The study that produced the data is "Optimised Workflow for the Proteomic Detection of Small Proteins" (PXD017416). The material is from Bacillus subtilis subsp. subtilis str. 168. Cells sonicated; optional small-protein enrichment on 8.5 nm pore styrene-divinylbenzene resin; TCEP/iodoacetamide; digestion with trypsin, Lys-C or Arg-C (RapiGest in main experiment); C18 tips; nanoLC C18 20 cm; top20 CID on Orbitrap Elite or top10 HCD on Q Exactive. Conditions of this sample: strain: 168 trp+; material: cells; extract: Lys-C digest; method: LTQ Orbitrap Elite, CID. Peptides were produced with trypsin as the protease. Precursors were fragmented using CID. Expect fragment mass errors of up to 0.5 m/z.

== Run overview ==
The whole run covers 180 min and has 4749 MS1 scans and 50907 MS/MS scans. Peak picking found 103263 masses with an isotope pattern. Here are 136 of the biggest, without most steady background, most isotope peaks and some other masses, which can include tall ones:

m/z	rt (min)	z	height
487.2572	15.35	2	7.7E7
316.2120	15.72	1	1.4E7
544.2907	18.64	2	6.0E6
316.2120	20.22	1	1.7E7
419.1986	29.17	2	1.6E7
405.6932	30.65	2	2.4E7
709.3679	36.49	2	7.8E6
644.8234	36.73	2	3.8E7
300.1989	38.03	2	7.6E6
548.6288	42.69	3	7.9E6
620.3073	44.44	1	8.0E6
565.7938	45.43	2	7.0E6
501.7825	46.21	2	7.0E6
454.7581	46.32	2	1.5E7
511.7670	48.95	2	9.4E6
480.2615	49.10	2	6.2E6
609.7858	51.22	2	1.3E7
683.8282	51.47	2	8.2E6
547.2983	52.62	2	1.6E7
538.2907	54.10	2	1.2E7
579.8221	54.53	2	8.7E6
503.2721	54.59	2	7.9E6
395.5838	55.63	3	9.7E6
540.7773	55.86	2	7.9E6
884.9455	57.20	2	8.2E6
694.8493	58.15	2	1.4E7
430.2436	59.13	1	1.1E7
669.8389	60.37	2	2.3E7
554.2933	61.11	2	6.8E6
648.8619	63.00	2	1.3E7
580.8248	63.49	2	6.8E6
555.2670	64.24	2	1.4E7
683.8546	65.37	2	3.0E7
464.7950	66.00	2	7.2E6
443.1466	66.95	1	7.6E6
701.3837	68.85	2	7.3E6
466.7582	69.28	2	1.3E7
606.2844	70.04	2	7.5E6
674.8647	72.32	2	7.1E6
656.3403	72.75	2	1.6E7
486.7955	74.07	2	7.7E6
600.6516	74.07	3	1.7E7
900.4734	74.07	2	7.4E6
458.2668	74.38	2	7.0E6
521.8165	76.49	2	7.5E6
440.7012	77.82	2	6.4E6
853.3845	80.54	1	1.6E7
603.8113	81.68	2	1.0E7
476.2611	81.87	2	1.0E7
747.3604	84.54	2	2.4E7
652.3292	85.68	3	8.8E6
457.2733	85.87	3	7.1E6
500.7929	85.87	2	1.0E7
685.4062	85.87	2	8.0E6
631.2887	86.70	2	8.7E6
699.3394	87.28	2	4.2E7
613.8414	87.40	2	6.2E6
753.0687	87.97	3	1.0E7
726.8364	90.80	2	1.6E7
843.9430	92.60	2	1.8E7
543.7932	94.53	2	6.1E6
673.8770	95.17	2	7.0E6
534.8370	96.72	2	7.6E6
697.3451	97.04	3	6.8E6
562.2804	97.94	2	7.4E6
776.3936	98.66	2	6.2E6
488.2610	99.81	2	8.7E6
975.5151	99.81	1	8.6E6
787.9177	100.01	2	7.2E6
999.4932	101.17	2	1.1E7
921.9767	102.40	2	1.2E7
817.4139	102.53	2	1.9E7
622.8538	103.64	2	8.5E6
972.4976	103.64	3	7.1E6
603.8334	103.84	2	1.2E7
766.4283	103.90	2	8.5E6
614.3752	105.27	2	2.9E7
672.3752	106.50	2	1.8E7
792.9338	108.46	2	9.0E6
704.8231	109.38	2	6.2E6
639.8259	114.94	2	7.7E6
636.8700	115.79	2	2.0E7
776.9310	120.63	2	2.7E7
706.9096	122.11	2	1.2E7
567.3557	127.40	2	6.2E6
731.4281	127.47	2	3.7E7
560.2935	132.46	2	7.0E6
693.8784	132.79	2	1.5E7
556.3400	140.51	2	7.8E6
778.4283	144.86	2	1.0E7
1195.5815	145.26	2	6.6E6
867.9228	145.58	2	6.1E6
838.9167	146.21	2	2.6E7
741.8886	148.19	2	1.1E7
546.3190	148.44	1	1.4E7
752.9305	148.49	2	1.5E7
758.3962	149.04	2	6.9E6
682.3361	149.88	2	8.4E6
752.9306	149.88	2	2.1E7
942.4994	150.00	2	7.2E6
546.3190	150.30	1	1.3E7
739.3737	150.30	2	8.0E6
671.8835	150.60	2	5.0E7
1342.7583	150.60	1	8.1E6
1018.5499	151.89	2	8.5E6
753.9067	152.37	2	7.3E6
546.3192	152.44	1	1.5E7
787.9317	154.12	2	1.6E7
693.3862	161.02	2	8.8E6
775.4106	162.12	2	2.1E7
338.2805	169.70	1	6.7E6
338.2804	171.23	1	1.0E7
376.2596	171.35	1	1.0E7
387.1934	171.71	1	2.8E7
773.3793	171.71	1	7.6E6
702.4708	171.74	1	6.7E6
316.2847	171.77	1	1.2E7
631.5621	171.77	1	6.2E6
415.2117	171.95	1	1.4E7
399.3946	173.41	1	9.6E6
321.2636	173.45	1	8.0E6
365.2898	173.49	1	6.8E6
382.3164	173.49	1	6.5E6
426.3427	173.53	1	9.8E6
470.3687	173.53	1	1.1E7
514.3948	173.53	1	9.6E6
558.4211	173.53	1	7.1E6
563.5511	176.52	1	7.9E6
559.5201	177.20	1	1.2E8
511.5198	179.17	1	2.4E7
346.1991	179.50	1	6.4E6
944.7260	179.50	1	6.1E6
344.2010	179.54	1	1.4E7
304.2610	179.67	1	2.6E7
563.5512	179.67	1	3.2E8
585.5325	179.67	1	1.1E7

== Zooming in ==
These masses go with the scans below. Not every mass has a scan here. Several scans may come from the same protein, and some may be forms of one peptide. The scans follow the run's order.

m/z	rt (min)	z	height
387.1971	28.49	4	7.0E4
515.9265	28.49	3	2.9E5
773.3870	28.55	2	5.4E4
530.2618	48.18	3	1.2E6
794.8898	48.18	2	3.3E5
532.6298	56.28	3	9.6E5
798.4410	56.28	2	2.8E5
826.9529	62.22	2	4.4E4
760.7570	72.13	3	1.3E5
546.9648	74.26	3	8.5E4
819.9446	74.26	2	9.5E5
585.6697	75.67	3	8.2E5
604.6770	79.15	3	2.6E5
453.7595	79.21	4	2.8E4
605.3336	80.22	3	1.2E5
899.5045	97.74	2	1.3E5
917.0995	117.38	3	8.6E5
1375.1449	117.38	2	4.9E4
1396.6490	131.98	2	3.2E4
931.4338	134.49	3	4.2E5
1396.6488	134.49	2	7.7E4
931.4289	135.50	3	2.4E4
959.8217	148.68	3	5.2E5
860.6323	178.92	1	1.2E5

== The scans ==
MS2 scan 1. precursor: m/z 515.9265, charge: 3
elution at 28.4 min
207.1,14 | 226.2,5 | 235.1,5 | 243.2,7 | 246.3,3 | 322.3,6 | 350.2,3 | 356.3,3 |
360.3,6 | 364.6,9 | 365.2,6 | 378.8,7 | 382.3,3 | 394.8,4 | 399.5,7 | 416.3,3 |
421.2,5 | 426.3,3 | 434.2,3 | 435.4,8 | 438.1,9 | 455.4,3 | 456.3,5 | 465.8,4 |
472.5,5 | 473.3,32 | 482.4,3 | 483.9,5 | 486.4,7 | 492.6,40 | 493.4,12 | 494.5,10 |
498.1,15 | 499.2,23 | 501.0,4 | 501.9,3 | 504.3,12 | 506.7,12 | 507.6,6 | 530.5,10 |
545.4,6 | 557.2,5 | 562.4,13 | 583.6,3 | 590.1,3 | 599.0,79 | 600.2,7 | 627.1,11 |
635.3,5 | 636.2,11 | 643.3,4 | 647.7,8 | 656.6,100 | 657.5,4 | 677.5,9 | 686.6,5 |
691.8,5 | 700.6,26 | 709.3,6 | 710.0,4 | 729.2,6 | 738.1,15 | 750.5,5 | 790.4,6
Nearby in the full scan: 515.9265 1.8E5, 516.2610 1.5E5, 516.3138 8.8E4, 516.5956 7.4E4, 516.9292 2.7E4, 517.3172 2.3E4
Assigned peaks:
y4: 434.2
y5 +Q: 562.4
y6 +D: 677.5
y7 +L: 790.4
y9^2 +RI: 530.5
y10^2 +H: 599.0
y11^2 +D: 656.6
y11^3: 438.1
y12^2 +Y: 738.1
b2 +AY: 235.1
b3 +D: 350.2
b5 +HR: 643.3
b7^2 +IL: 435.4
b11^2: 636.2
b12^2 +E: 700.6
a2: 207.1
y12^3 or b8^2: 492.6
Peptide call: AYDHRILDQSAEK
Confidence: near certain, 99%
Source protein: Small ribosomal subunit protein uS10 (rpsJ, P21471)

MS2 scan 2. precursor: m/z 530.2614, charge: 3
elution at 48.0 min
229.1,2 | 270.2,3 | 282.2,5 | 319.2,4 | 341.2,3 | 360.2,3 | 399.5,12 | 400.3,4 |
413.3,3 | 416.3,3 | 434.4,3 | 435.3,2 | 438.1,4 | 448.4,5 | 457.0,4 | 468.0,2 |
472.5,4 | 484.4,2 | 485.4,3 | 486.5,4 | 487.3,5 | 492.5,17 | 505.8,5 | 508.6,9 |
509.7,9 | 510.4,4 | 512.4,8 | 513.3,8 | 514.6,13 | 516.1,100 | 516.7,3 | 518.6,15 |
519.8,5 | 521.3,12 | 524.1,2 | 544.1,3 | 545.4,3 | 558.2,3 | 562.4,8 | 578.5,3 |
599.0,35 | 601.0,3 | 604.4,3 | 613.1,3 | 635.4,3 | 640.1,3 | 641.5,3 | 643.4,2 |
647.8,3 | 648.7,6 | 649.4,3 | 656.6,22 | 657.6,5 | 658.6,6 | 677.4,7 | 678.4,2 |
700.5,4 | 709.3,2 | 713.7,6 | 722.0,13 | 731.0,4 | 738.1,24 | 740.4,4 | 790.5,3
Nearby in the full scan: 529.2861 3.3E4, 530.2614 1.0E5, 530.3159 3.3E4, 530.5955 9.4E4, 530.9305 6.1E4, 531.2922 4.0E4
Compared with scan 1, this peptide measures about 43.00 Da heavier. Shared peaks include that scan's y4, y5, y6, y7, y10^2, y11^2 and y12^2. Moved by the same mass, divided by the ion's charge: that scan's b12^2 to 722.0.
Assigned peaks:
y4: 434.4
y5 +Q: 562.4
y6 +D: 677.4
y7 +L: 790.5
y10^2 +HRI: 599.0
y11^2 +D: 656.6
y12^2 +Y: 738.1
y12^3: 492.5
b8^2: 514.6
b12^2: 722.0
y9-18^2: 521.3
y6+i: 678.4
Peptide call: (+43.01)-AYDHRILDQSAEK
Confidence: very likely, 85%
Source protein: Small ribosomal subunit protein uS10 (rpsJ, P21471)

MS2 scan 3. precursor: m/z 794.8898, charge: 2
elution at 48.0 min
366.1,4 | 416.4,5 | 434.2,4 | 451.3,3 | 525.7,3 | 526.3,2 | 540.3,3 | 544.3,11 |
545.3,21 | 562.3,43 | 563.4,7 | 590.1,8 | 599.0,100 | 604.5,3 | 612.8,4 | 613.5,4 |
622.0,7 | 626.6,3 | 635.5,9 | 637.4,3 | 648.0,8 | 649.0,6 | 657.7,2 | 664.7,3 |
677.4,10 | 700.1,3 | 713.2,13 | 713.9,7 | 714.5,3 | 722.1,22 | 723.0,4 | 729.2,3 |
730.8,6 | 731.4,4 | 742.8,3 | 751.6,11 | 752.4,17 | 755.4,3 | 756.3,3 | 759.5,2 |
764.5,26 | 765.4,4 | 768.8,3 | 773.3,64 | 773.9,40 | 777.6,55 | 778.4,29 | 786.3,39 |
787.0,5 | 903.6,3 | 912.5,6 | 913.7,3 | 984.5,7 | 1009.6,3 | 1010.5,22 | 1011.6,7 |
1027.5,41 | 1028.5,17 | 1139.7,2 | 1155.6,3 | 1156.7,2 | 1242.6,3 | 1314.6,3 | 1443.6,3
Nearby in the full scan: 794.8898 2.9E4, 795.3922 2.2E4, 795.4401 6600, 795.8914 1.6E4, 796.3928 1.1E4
The same neutral mass as scan 2, at another charge and at about the same time. The peaks in common include that scan's b12^2, y4, y5, y6 and y10^2.
Assigned peaks:
y4: 434.2
y5 +Q: 562.3
y6 +D: 677.4
y8 +IL: 903.6
y10^2 +HR: 599.0
b7: 912.5
b8 +D: 1027.5
b9 +Q: 1155.6
b10 +S: 1242.6
b12^2 +AE: 722.1
y5-18: 544.3
y5-17: 545.3
b8-18: 1009.6
b8-17: 1010.5
parent-18^2: 786.3
y5+i: 563.4
b7+i: 913.7
b8-17+i: 1011.6
b8+i: 1028.5
b9+i: 1156.7
Peptide call: (+43.01)-AYDHRILDQSAEK
Confidence: toss-up, 60%
Source protein: Small ribosomal subunit protein uS10 (rpsJ, P21471), if the peptide is right

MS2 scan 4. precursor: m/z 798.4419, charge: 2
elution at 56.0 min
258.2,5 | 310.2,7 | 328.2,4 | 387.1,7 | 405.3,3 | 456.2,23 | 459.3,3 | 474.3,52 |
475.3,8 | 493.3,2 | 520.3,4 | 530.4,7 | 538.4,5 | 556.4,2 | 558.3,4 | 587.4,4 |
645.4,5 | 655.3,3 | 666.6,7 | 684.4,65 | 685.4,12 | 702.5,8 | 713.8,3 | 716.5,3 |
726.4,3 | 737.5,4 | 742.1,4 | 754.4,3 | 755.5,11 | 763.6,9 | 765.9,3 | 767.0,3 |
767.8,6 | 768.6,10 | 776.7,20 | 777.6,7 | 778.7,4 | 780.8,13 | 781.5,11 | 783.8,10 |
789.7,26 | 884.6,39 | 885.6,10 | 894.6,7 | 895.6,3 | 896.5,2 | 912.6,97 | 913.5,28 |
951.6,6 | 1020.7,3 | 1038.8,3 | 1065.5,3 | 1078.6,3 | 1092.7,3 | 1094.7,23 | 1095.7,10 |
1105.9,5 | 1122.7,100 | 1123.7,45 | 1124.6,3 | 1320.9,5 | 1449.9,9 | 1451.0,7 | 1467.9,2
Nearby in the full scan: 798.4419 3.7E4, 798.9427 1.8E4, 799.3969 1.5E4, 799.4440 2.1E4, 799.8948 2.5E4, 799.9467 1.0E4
Assigned peaks:
y4: 474.3
y5 +L: 587.4
y6 +P: 684.4
y9 +GPI: 951.6
y10 +S: 1038.8
b5: 459.3
b6 +V: 558.3
b7 +S: 645.4
b8 +G: 702.5
b10 +PI: 912.6
b12 +PL: 1122.7
b14 +PT: 1320.9
b15 +E: 1449.9
y2-18: 258.2
y4-18: 456.2
y10-18: 1020.7
b9-18: 781.5
a6: 530.4
a10: 884.6
a12: 1094.7
parent-18^2: 789.7
y4+i: 475.3
b10+i: 913.5
b12+i: 1123.7
b15+i: 1451.0
Peptide call: RSGASVSGPIPLPTEK
Confidence: near certain, 99%
Source protein: Small ribosomal subunit protein uS10 (rpsJ, P21471)

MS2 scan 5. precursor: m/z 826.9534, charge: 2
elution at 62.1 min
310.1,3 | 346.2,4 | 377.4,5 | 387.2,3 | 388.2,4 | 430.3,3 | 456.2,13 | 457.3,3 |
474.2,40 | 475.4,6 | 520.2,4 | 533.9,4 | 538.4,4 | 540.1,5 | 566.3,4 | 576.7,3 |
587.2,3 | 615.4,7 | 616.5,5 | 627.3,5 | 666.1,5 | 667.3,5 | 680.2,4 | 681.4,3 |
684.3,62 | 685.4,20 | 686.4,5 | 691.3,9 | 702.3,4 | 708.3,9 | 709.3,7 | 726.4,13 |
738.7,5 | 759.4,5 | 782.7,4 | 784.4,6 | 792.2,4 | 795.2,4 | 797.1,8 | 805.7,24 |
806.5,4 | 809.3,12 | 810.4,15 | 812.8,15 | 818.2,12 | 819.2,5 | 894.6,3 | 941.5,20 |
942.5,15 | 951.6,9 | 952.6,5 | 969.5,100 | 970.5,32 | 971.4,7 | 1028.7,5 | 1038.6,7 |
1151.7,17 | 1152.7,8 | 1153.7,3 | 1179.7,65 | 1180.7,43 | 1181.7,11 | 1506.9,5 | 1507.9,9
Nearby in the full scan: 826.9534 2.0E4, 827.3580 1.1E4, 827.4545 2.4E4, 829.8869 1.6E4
Against scan 4, the neutral mass is about 57.02 Da heavier. The peaks in common include scan 4's y4 and y9. Moved by the same mass: that scan's b6 to 615.4, b7 to 702.3, b8 to 759.4, b10 to 969.5, b12 to 1179.7.
Assigned peaks:
y3 +TEK: 377.4
y4 +P: 474.2
y8: 894.6
y9 +G: 951.6
b6: 615.4
b7 +S: 702.3
b8 +G: 759.4
b10 +PI: 969.5
b12 +PL: 1179.7
b15 +PTE: 1506.9
y4-18: 456.2
a10: 941.5
a12: 1151.7
y6 or b7-18: 684.3
parent-18^2: 818.2
y4+i: 475.4
b10+i: 970.5
b12+i: 1180.7
Peptide call: (+57.02)-RSGASVSGPIPLPTEK
Confidence: toss-up, 60%
Source protein: Small ribosomal subunit protein uS10 (rpsJ, P21471), if the peptide is right

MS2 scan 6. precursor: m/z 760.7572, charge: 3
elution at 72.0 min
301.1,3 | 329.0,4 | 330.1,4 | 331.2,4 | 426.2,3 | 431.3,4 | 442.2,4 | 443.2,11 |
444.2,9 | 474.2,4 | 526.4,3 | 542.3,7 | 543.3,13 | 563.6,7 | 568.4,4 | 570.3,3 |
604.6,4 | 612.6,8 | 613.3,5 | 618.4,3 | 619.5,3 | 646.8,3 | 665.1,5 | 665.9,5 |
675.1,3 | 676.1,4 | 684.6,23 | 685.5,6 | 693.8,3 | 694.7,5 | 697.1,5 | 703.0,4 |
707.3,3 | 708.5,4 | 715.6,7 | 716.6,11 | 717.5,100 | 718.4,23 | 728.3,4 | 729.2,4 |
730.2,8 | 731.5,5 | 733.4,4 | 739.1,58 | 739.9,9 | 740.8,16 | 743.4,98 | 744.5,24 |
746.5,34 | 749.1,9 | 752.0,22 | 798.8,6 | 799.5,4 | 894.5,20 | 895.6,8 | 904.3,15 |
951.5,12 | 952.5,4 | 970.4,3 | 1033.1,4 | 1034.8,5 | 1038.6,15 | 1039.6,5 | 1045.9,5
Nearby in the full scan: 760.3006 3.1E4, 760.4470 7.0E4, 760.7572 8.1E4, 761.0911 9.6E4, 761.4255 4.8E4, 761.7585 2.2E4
Against scan 4, this peptide measures about 684.38 Da heavier. Shared peaks include that scan's y4, y9 and y10.
Assigned peaks:
y4: 474.2
y8: 894.5
y9 +G: 951.5
y10 +S: 1038.6
b4: 443.2
b14^2: 693.8
b18^2: 904.3
y5-17: 570.3
y8+i: 895.6
Peptide call: IVETAK(+43.01)RSGASVSGPIPLPTEK
Confidence: likely, 75%
Close rivals: (+43.01)-IVETAKRSGASVSGPIPLPTEK (long shot, 10%)
The site of the modification is ambiguous.
Source protein: Small ribosomal subunit protein uS10 (rpsJ, P21471)

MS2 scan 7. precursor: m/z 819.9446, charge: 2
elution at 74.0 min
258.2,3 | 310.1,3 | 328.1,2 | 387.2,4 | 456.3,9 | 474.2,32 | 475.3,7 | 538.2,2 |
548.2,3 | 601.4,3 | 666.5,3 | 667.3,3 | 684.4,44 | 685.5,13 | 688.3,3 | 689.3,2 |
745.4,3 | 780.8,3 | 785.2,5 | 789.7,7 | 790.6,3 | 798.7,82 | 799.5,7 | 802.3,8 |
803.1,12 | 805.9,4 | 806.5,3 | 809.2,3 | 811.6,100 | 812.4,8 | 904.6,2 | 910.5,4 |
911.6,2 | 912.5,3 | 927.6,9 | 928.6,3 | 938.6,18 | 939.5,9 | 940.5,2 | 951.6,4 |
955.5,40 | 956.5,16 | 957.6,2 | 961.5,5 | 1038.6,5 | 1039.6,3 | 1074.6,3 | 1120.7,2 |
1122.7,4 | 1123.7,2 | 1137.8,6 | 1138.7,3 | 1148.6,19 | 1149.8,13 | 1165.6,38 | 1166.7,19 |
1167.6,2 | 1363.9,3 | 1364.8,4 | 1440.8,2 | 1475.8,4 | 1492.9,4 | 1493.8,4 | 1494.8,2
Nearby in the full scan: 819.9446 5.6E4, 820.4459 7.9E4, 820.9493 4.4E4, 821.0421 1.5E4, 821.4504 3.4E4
Against scan 4, the neutral mass is about 43.01 Da heavier. The peaks in common include scan 4's y4, y6, y9 and y10. Shifted by that mass: scan 4's b6 to 601.4, b7 to 688.3, b8 to 745.4, b10 to 955.5, b12 to 1165.6.
Assigned peaks:
y4: 474.2
y6 +PL: 684.4
y9 +GPI: 951.6
y10 +S: 1038.6
b6: 601.4
b7 +S: 688.3
b8 +G: 745.4
b10 +PI: 955.5
b12 +PL: 1165.6
b15 +PTE: 1492.9
y2-18: 258.2
y4-18: 456.3
y6-18: 666.5
y11-17: 1120.7
b10-17: 938.6
b12-17: 1148.6
b15-17: 1475.8
a4: 387.2
y4+i: 475.3
y6+i: 685.5
b10-17+i: 939.5
b10+i: 956.5
y10+i: 1039.6
b12-17+i: 1149.8
b12+i: 1166.7
b15+i: 1493.8
Peptide call: (+43.01)-RSGASVSGPIPLPTEK
Confidence: likely, 80%
Source protein: Small ribosomal subunit protein uS10 (rpsJ, P21471), if the peptide is right

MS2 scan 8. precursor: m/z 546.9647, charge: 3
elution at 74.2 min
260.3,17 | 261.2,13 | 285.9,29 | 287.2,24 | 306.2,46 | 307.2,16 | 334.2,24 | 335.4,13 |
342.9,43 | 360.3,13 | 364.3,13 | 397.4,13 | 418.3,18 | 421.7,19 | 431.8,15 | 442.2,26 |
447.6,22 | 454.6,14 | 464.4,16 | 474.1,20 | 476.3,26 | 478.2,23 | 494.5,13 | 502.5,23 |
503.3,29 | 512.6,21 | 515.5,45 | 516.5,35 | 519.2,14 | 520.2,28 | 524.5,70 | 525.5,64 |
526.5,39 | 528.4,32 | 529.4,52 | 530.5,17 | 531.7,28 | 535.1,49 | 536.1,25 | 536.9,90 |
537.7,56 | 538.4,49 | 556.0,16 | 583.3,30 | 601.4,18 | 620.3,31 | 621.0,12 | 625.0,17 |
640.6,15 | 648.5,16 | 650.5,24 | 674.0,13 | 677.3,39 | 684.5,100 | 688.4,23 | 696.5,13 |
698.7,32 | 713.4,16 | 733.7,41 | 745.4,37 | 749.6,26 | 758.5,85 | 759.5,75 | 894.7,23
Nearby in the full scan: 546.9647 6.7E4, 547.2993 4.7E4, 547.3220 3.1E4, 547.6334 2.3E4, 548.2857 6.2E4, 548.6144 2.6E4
Compared with scan 4, the neutral mass is about 43.00 Da heavier. Shared peaks include that scan's y6. Moved by the same mass: scan 4's b6 to 601.4, b7 to 688.4, b8 to 745.4.
Assigned peaks:
y6: 684.5
y6^2: 342.9
y8 +PI: 894.7
y9^2 +G: 476.3
y10^2 +S: 520.2
y13^2 +ASV: 648.5
y14^2 +G: 677.3
b2 +(+43.01)-RS: 287.2
b6: 601.4
b7 +S: 688.4
b8 +G: 745.4
b9^2 +P: 421.7
b10^2 +I: 478.2
b12^2 +PL: 583.3
Peptide call: (+43.01)-RSGASVSGPIPLPTEK
Confidence: likely, 70%
Source protein: Small ribosomal subunit protein uS10 (rpsJ, P21471), if the peptide is right

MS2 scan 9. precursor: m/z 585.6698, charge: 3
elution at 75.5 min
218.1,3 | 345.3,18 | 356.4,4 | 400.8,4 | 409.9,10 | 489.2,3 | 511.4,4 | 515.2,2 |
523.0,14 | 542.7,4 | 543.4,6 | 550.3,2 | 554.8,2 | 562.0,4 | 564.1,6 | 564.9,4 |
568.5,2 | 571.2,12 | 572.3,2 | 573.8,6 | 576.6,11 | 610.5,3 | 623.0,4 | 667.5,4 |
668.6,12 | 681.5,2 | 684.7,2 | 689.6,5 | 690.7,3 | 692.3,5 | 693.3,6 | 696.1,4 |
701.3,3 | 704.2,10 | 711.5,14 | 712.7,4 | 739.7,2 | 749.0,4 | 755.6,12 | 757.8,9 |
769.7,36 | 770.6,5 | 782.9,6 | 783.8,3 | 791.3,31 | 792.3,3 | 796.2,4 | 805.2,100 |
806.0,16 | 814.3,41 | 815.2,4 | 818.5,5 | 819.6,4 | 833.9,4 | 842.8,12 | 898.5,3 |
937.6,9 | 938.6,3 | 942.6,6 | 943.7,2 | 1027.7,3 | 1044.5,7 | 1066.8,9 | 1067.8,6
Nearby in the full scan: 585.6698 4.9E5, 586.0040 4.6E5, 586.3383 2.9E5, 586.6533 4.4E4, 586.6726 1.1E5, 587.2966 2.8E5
Assigned peaks:
y2 +AK: 218.1
y5 +RAM: 576.6
y6 +L: 689.6
y6^2: 345.3
y7 +E: 818.5
y9 +PE: 1044.5
y9^2: 523.0
y11^2 +VT: 623.0
y13^2 +IR: 757.8
y14^2 +L: 814.3
y15^2 +G: 842.8
b5: 511.4
b6 +V: 610.5
b7 +T: 711.5
b9 +PE: 937.6
b10 +E: 1066.8
b12^2 +LR: 668.6
b13^2 +A: 704.2
b14^2 +M: 769.7
b15^2 +A: 805.2
y7^2 or y11-18^3: 409.9
b7+i: 712.7
b9+i: 938.6
b10+i: 1067.8
Peptide call: AGLIRVTPEELRAMAK
Confidence: near certain, 99%
Source protein: Protein YukE (yukE, C0SP85)

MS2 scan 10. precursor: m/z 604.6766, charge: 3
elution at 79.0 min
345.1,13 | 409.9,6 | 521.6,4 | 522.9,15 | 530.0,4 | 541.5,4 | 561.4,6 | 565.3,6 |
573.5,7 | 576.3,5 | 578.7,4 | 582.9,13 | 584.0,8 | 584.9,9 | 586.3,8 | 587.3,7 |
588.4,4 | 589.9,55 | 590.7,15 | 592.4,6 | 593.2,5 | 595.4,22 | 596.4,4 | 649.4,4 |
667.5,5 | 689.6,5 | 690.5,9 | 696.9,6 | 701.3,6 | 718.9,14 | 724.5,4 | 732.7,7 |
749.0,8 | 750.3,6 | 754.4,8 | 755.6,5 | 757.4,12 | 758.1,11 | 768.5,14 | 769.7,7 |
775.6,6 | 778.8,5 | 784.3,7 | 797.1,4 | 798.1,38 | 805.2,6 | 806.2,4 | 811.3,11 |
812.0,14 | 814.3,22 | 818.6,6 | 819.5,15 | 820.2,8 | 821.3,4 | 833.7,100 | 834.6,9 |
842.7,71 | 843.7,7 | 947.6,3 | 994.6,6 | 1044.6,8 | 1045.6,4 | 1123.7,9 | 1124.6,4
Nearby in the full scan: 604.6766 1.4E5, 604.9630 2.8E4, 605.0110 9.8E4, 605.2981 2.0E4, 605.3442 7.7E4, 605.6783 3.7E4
Against scan 9, this peptide measures about 57.02 Da heavier. The peaks in common include scan 9's y5, y6, y7, y9, y9^2, y13^2, y14^2 and y15^2. Moved by the same mass, divided by the ion's charge: that scan's b6 to 667.5, b7 to 768.5, b9 to 994.6, b10 to 1123.7, b12^2 to 696.9.
Assigned peaks:
y5: 576.3
y6 +L: 689.6
y7 +E: 818.6
y8 +E: 947.6
y9 +P: 1044.6
y9^2: 522.9
y10^2 +T: 573.5
y13^2 +IRV: 757.4
y14^2 +L: 814.3
y15^2 +G: 842.7
b6: 667.5
b7 +T: 768.5
b9 +PE: 994.6
b10 +E: 1123.7
b12^2 +LR: 696.9
b13^2 +A: 732.7
b14^2 +M: 798.1
b15^2 +A: 833.7
b7+i: 769.7
y9+i: 1045.6
b10+i: 1124.6
Peptide call: (+57.02)-AGLIRVTPEELRAMAK
Confidence: very likely, 85%
Source protein: Protein YukE (yukE, C0SP85)

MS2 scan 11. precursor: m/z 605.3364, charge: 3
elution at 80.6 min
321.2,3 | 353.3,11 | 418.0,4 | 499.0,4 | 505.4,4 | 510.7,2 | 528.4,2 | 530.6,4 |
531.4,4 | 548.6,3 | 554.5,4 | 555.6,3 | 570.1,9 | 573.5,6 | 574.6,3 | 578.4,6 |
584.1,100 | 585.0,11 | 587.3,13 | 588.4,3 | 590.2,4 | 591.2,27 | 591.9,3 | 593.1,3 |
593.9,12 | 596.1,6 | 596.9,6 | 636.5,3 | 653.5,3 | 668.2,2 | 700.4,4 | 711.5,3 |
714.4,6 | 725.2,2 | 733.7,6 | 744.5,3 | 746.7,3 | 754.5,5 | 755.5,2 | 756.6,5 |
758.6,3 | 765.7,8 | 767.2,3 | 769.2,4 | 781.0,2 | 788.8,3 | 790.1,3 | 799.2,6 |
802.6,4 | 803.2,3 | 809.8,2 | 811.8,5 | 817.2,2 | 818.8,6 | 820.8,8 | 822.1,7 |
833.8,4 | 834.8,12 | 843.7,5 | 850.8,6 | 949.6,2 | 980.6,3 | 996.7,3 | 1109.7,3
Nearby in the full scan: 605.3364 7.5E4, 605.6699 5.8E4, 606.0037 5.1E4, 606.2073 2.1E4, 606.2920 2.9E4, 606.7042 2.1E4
Assigned peaks:
y6^2: 353.3
y13^2: 765.7
y14^2 +L: 822.1
b6: 653.5
b7 +T: 754.5
b9 +PE: 980.6
b10 +E: 1109.7
b15^2: 834.8
b7+i: 755.5
Peptide call: (+43.01)-AGLIRVTPEELRAM(+15.99)AK
Confidence: very likely, 85%
Source protein: Protein YukE (yukE, C0SP85)

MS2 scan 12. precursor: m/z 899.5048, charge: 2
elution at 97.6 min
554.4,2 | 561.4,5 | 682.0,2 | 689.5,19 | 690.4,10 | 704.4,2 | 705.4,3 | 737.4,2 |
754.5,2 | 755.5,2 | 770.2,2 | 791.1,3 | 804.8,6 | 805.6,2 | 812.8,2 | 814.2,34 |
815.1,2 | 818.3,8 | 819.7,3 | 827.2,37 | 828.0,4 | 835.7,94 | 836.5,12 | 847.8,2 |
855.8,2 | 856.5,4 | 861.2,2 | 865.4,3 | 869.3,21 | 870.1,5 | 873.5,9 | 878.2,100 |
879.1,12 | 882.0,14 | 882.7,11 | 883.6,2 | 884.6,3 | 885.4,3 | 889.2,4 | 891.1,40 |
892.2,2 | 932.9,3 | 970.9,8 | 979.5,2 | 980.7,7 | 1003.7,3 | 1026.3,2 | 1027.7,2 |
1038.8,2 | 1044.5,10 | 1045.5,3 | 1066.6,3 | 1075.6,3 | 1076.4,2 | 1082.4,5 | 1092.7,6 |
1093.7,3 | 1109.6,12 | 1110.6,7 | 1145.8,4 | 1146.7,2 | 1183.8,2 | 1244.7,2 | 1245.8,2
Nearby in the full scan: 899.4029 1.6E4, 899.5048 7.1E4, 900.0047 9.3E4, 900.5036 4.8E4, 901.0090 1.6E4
Assigned peaks:
y6: 689.5
y7 +E: 818.3
y9 +PE: 1044.5
y10 +T: 1145.8
y11 +V: 1244.7
y14^2 +LIR: 814.2
b5: 554.4
b7 +VT: 754.5
b9 +PE: 980.7
b10 +E: 1109.6
b7-17: 737.4
b10-17: 1092.7
y6+i: 690.4
y9+i: 1045.5
b10-17+i: 1093.7
b10+i: 1110.6
y10+i: 1146.7
y11+i: 1245.8
Peptide call: (+43.01)-AGLIRVTPEELRAMAK
Confidence: long shot, 35%
Source protein: Protein YukE (yukE, C0SP85), if the peptide is right

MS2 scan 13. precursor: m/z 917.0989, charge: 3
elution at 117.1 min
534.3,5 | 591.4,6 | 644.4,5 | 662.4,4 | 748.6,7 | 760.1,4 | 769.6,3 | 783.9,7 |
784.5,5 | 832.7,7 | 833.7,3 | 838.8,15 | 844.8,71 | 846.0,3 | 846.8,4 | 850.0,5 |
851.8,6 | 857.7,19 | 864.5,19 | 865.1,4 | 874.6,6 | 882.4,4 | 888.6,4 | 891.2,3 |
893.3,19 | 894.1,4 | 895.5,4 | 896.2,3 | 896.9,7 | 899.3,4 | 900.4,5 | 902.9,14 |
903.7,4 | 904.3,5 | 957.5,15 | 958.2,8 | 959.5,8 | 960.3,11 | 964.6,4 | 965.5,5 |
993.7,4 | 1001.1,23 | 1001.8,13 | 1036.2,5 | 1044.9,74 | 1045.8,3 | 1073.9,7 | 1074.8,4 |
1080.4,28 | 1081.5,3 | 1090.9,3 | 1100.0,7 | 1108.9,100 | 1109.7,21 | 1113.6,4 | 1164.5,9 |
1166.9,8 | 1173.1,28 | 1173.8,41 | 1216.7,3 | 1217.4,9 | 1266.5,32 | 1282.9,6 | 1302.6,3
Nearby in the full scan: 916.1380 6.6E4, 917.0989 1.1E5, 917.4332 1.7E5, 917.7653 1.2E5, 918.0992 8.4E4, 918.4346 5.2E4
Assigned peaks:
y12^2: 748.6
y13^2 +A: 783.9
y14^2 +F: 857.7
y15^2 +A: 893.3
y16^2 +E: 957.5
y17^2 +S: 1001.1
y18^2 +S: 1044.9
y20^2 +GA: 1108.9
y21^2 +E: 1173.1
y22^2 +W: 1266.5
y22^3: 844.8
b4: 534.3
b6 +GA: 662.4
y19^2 or b19^2: 1080.4
y21-17^2 or y21-18^2: 1164.5
Peptide call: SMWEGASSEAFADQYEQLKPSFIK
Confidence: near certain, 99%
Source protein: Protein YukE (yukE, C0SP85)

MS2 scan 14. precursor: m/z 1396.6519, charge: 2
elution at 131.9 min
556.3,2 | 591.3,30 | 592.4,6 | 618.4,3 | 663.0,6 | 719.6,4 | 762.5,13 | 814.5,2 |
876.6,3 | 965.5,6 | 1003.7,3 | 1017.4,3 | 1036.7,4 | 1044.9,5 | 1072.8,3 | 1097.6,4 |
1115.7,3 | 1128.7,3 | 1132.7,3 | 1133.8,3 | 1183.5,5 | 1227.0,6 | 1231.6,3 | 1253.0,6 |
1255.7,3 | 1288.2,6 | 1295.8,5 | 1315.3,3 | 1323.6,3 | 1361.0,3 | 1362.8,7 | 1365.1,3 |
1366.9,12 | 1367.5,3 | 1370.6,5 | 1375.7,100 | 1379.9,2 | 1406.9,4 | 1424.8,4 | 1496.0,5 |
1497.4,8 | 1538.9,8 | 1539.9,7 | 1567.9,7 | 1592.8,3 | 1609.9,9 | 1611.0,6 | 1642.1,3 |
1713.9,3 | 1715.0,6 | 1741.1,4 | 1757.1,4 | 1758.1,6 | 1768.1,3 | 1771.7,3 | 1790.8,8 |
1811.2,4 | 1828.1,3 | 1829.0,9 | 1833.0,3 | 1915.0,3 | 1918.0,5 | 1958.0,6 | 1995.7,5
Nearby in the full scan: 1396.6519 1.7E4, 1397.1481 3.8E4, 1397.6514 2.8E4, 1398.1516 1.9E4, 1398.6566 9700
Assigned peaks:
y6: 762.5
y8 +QL: 1003.7
y9 +E: 1132.7
y10 +Y: 1295.8
y12 +DQ: 1538.9
y13 +A: 1609.9
y14 +F: 1757.1
y15 +A: 1828.1
b5: 591.3
b9: 965.5
b11 +AF: 1183.5
b17: 1918.0
y9-17: 1115.7
y11-17: 1406.9
y13-17: 1592.8
b16-18: 1771.7
b5+i: 592.4
y12+i: 1539.9
y13+i: 1611.0
Peptide call: SMWEGASSEAFADQYEQLK(+43.01)PSFIK
Confidence: toss-up, 40%
Source protein: Protein YukE (yukE, C0SP85), if the peptide is right

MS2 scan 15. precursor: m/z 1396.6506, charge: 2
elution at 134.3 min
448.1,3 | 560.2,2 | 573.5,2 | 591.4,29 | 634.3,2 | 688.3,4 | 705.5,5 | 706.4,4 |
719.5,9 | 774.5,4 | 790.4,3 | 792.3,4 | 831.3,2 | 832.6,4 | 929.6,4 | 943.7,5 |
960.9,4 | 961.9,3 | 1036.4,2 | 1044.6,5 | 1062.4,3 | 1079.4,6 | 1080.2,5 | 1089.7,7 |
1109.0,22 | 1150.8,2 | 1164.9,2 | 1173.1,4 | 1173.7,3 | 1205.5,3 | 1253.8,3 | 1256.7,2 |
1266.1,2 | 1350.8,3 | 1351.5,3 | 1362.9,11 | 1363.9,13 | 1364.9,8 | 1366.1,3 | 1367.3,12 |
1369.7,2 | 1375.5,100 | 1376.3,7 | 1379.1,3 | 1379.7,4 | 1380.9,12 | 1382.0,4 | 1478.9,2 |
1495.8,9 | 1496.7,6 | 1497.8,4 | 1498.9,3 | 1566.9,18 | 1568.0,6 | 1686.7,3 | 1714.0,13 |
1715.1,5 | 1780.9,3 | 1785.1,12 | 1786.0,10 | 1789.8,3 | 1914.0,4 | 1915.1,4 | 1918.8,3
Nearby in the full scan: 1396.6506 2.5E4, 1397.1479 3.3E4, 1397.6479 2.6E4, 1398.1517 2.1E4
Compared with scan 13, this peptide measures about 43.01 Da heavier. Shared peaks include scan 13's y18^2 and y20^2. Shifted by that mass: that scan's b6 to 705.5.
Assigned peaks:
y5: 591.4
y6 +K: 719.5
y7 +L: 832.6
y9 +EQ: 1089.7
y11 +QY: 1380.9
y12 +D: 1495.8
y13 +A: 1566.9
y14 +F: 1714.0
y15 +A: 1785.1
y16 +E: 1914.0
y18^2 +SS: 1044.6
y20^2 +GA: 1109.0
b3 +(+43.01)-SMW: 448.1
b5 +EG: 634.3
b6 +A: 705.5
b7 +S: 792.3
b10 +SEA: 1079.4
y5-18: 573.5
y8-17: 943.7
y11-18: 1362.9
y11-17: 1363.9
y12-17: 1478.9
b7-18: 774.5
b15-17: 1686.7
y11-17+i: 1364.9
y11+i: 1382.0
y12+i: 1496.7
y13+i: 1568.0
y14+i: 1715.1
y15+i: 1786.0
y16+i: 1915.1
Peptide call: (+43.01)-SMWEGASSEAFADQYEQLKPSFIK
Confidence: very likely, 85%
Source protein: Protein YukE (yukE, C0SP85)

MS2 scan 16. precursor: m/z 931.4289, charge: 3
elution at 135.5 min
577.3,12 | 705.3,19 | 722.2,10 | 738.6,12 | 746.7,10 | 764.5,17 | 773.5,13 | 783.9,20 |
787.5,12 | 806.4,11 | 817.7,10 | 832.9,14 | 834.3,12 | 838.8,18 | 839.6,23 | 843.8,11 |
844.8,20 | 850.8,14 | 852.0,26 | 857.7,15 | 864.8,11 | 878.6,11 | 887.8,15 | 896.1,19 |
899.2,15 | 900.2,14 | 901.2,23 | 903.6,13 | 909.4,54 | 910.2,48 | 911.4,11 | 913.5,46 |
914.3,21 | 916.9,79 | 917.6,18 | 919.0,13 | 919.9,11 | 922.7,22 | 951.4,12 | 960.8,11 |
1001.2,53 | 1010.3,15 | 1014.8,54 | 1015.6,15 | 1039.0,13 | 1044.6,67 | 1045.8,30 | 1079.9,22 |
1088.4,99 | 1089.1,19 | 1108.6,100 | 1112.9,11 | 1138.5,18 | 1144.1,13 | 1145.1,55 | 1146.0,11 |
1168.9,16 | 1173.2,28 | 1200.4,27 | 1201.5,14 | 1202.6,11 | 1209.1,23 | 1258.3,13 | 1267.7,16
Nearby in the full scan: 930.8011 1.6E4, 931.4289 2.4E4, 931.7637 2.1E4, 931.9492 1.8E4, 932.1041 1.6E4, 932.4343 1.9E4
Assigned peaks:
y8: 960.8
y13^2: 783.9
y14^2 +F: 857.7
y17^2 +SEA: 1001.2
y18^2 +S: 1044.6
y20^2 +GA: 1108.6
y21^2 +E: 1173.2
b4: 577.3
b6 +GA: 705.3
b16^2: 916.9
Peptide call: (+43.01)-SMWEGASSEAFADQYEQLKPSFIK
Confidence: long shot, 35%
Source protein: Protein YukE (yukE, C0SP85), if the peptide is right

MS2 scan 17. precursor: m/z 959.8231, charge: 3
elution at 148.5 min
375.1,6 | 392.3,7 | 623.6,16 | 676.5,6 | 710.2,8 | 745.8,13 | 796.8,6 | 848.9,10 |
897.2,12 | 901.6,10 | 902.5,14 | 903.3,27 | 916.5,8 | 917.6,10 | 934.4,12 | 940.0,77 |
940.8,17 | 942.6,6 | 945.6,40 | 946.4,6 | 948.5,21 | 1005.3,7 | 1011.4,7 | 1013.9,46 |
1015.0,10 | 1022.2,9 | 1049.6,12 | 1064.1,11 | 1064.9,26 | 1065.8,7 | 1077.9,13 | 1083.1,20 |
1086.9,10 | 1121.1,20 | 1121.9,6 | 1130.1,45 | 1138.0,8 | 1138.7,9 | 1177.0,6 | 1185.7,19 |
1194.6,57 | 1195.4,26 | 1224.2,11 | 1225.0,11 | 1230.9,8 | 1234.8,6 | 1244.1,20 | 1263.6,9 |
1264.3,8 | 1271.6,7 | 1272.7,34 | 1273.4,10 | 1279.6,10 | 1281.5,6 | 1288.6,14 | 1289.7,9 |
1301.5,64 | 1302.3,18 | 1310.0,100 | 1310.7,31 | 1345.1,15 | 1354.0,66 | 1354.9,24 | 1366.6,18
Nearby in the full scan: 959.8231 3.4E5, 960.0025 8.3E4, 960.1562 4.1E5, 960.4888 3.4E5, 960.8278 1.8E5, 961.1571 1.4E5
Assigned peaks:
y10^2: 623.6
y17^2: 1022.2
y20^2 +ESQ: 1194.6
y23^2 +YGV: 1354.0
b3 +(+43.01)-QYG: 392.3
b12^2: 710.2
b18^2: 1086.9
b22^2: 1310.0
b23^2 +L: 1366.6
y21-18^2: 1234.8
b16-18^2: 942.6
y22^2 or b11-18: 1272.7
Peptide call: (+43.01)-QYGVESQEVLNQVDRLNRMISDLK
Confidence: long shot, 35%
Source protein: Protein YukE (yukE, C0SP85), if the peptide is right

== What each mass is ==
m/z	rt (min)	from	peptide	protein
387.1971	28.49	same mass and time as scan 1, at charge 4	AYDHRILDQSAEK	rpsJ
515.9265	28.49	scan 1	AYDHRILDQSAEK	rpsJ
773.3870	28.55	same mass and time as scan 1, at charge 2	AYDHRILDQSAEK	rpsJ
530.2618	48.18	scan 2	(+43.01)-AYDHRILDQSAEK	rpsJ
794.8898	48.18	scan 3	(+43.01)-AYDHRILDQSAEK (uncertain)	rpsJ, if the peptide is right
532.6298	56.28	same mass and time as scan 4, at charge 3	RSGASVSGPIPLPTEK	rpsJ
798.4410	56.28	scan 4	RSGASVSGPIPLPTEK	rpsJ
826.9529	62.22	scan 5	(+57.02)-RSGASVSGPIPLPTEK (uncertain)	rpsJ, if the peptide is right
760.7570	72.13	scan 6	IVETAK(+43.01)RSGASVSGPIPLPTEK (site uncertain)	rpsJ
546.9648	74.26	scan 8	(+43.01)-RSGASVSGPIPLPTEK (uncertain)	rpsJ, if the peptide is right
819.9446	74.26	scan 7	(+43.01)-RSGASVSGPIPLPTEK (uncertain)	rpsJ, if the peptide is right
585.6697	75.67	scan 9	AGLIRVTPEELRAMAK	yukE
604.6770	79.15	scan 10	(+57.02)-AGLIRVTPEELRAMAK	yukE
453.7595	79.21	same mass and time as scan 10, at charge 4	(+57.02)-AGLIRVTPEELRAMAK	yukE
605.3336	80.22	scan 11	(+43.01)-AGLIRVTPEELRAM(+15.99)AK	yukE
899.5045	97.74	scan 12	(+43.01)-AGLIRVTPEELRAMAK (only a guess)	yukE, if the peptide is right
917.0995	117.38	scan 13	SMWEGASSEAFADQYEQLKPSFIK	yukE
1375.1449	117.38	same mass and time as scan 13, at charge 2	SMWEGASSEAFADQYEQLKPSFIK	yukE
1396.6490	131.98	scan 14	SMWEGASSEAFADQYEQLK(+43.01)PSFIK (only a guess)	yukE, if the peptide is right
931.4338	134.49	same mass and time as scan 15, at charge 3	(+43.01)-SMWEGASSEAFADQYEQLKPSFIK	yukE
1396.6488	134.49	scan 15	(+43.01)-SMWEGASSEAFADQYEQLKPSFIK	yukE
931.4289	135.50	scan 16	(+43.01)-SMWEGASSEAFADQYEQLKPSFIK (only a guess)	yukE, if the peptide is right
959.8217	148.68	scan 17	(+43.01)-QYGVESQEVLNQVDRLNRMISDLK (only a guess)	yukE, if the peptide is right
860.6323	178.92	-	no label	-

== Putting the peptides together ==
- Scans 1, 2, 4 and 6: 3 peptides of Small ribosomal subunit protein uS10 (rpsJ, P21471). These scans cover residues 12-46 of its 102 residues. Scans 3, 5, 7 and 8 may belong here too.
- Scans 9, 10, 11, 13 and 15: 2 peptides of Protein YukE (yukE, C0SP85). These scans cover residues 2-17 and 42-65 of its 97 residues. Scans 12, 14, 16 and 17 may belong here too.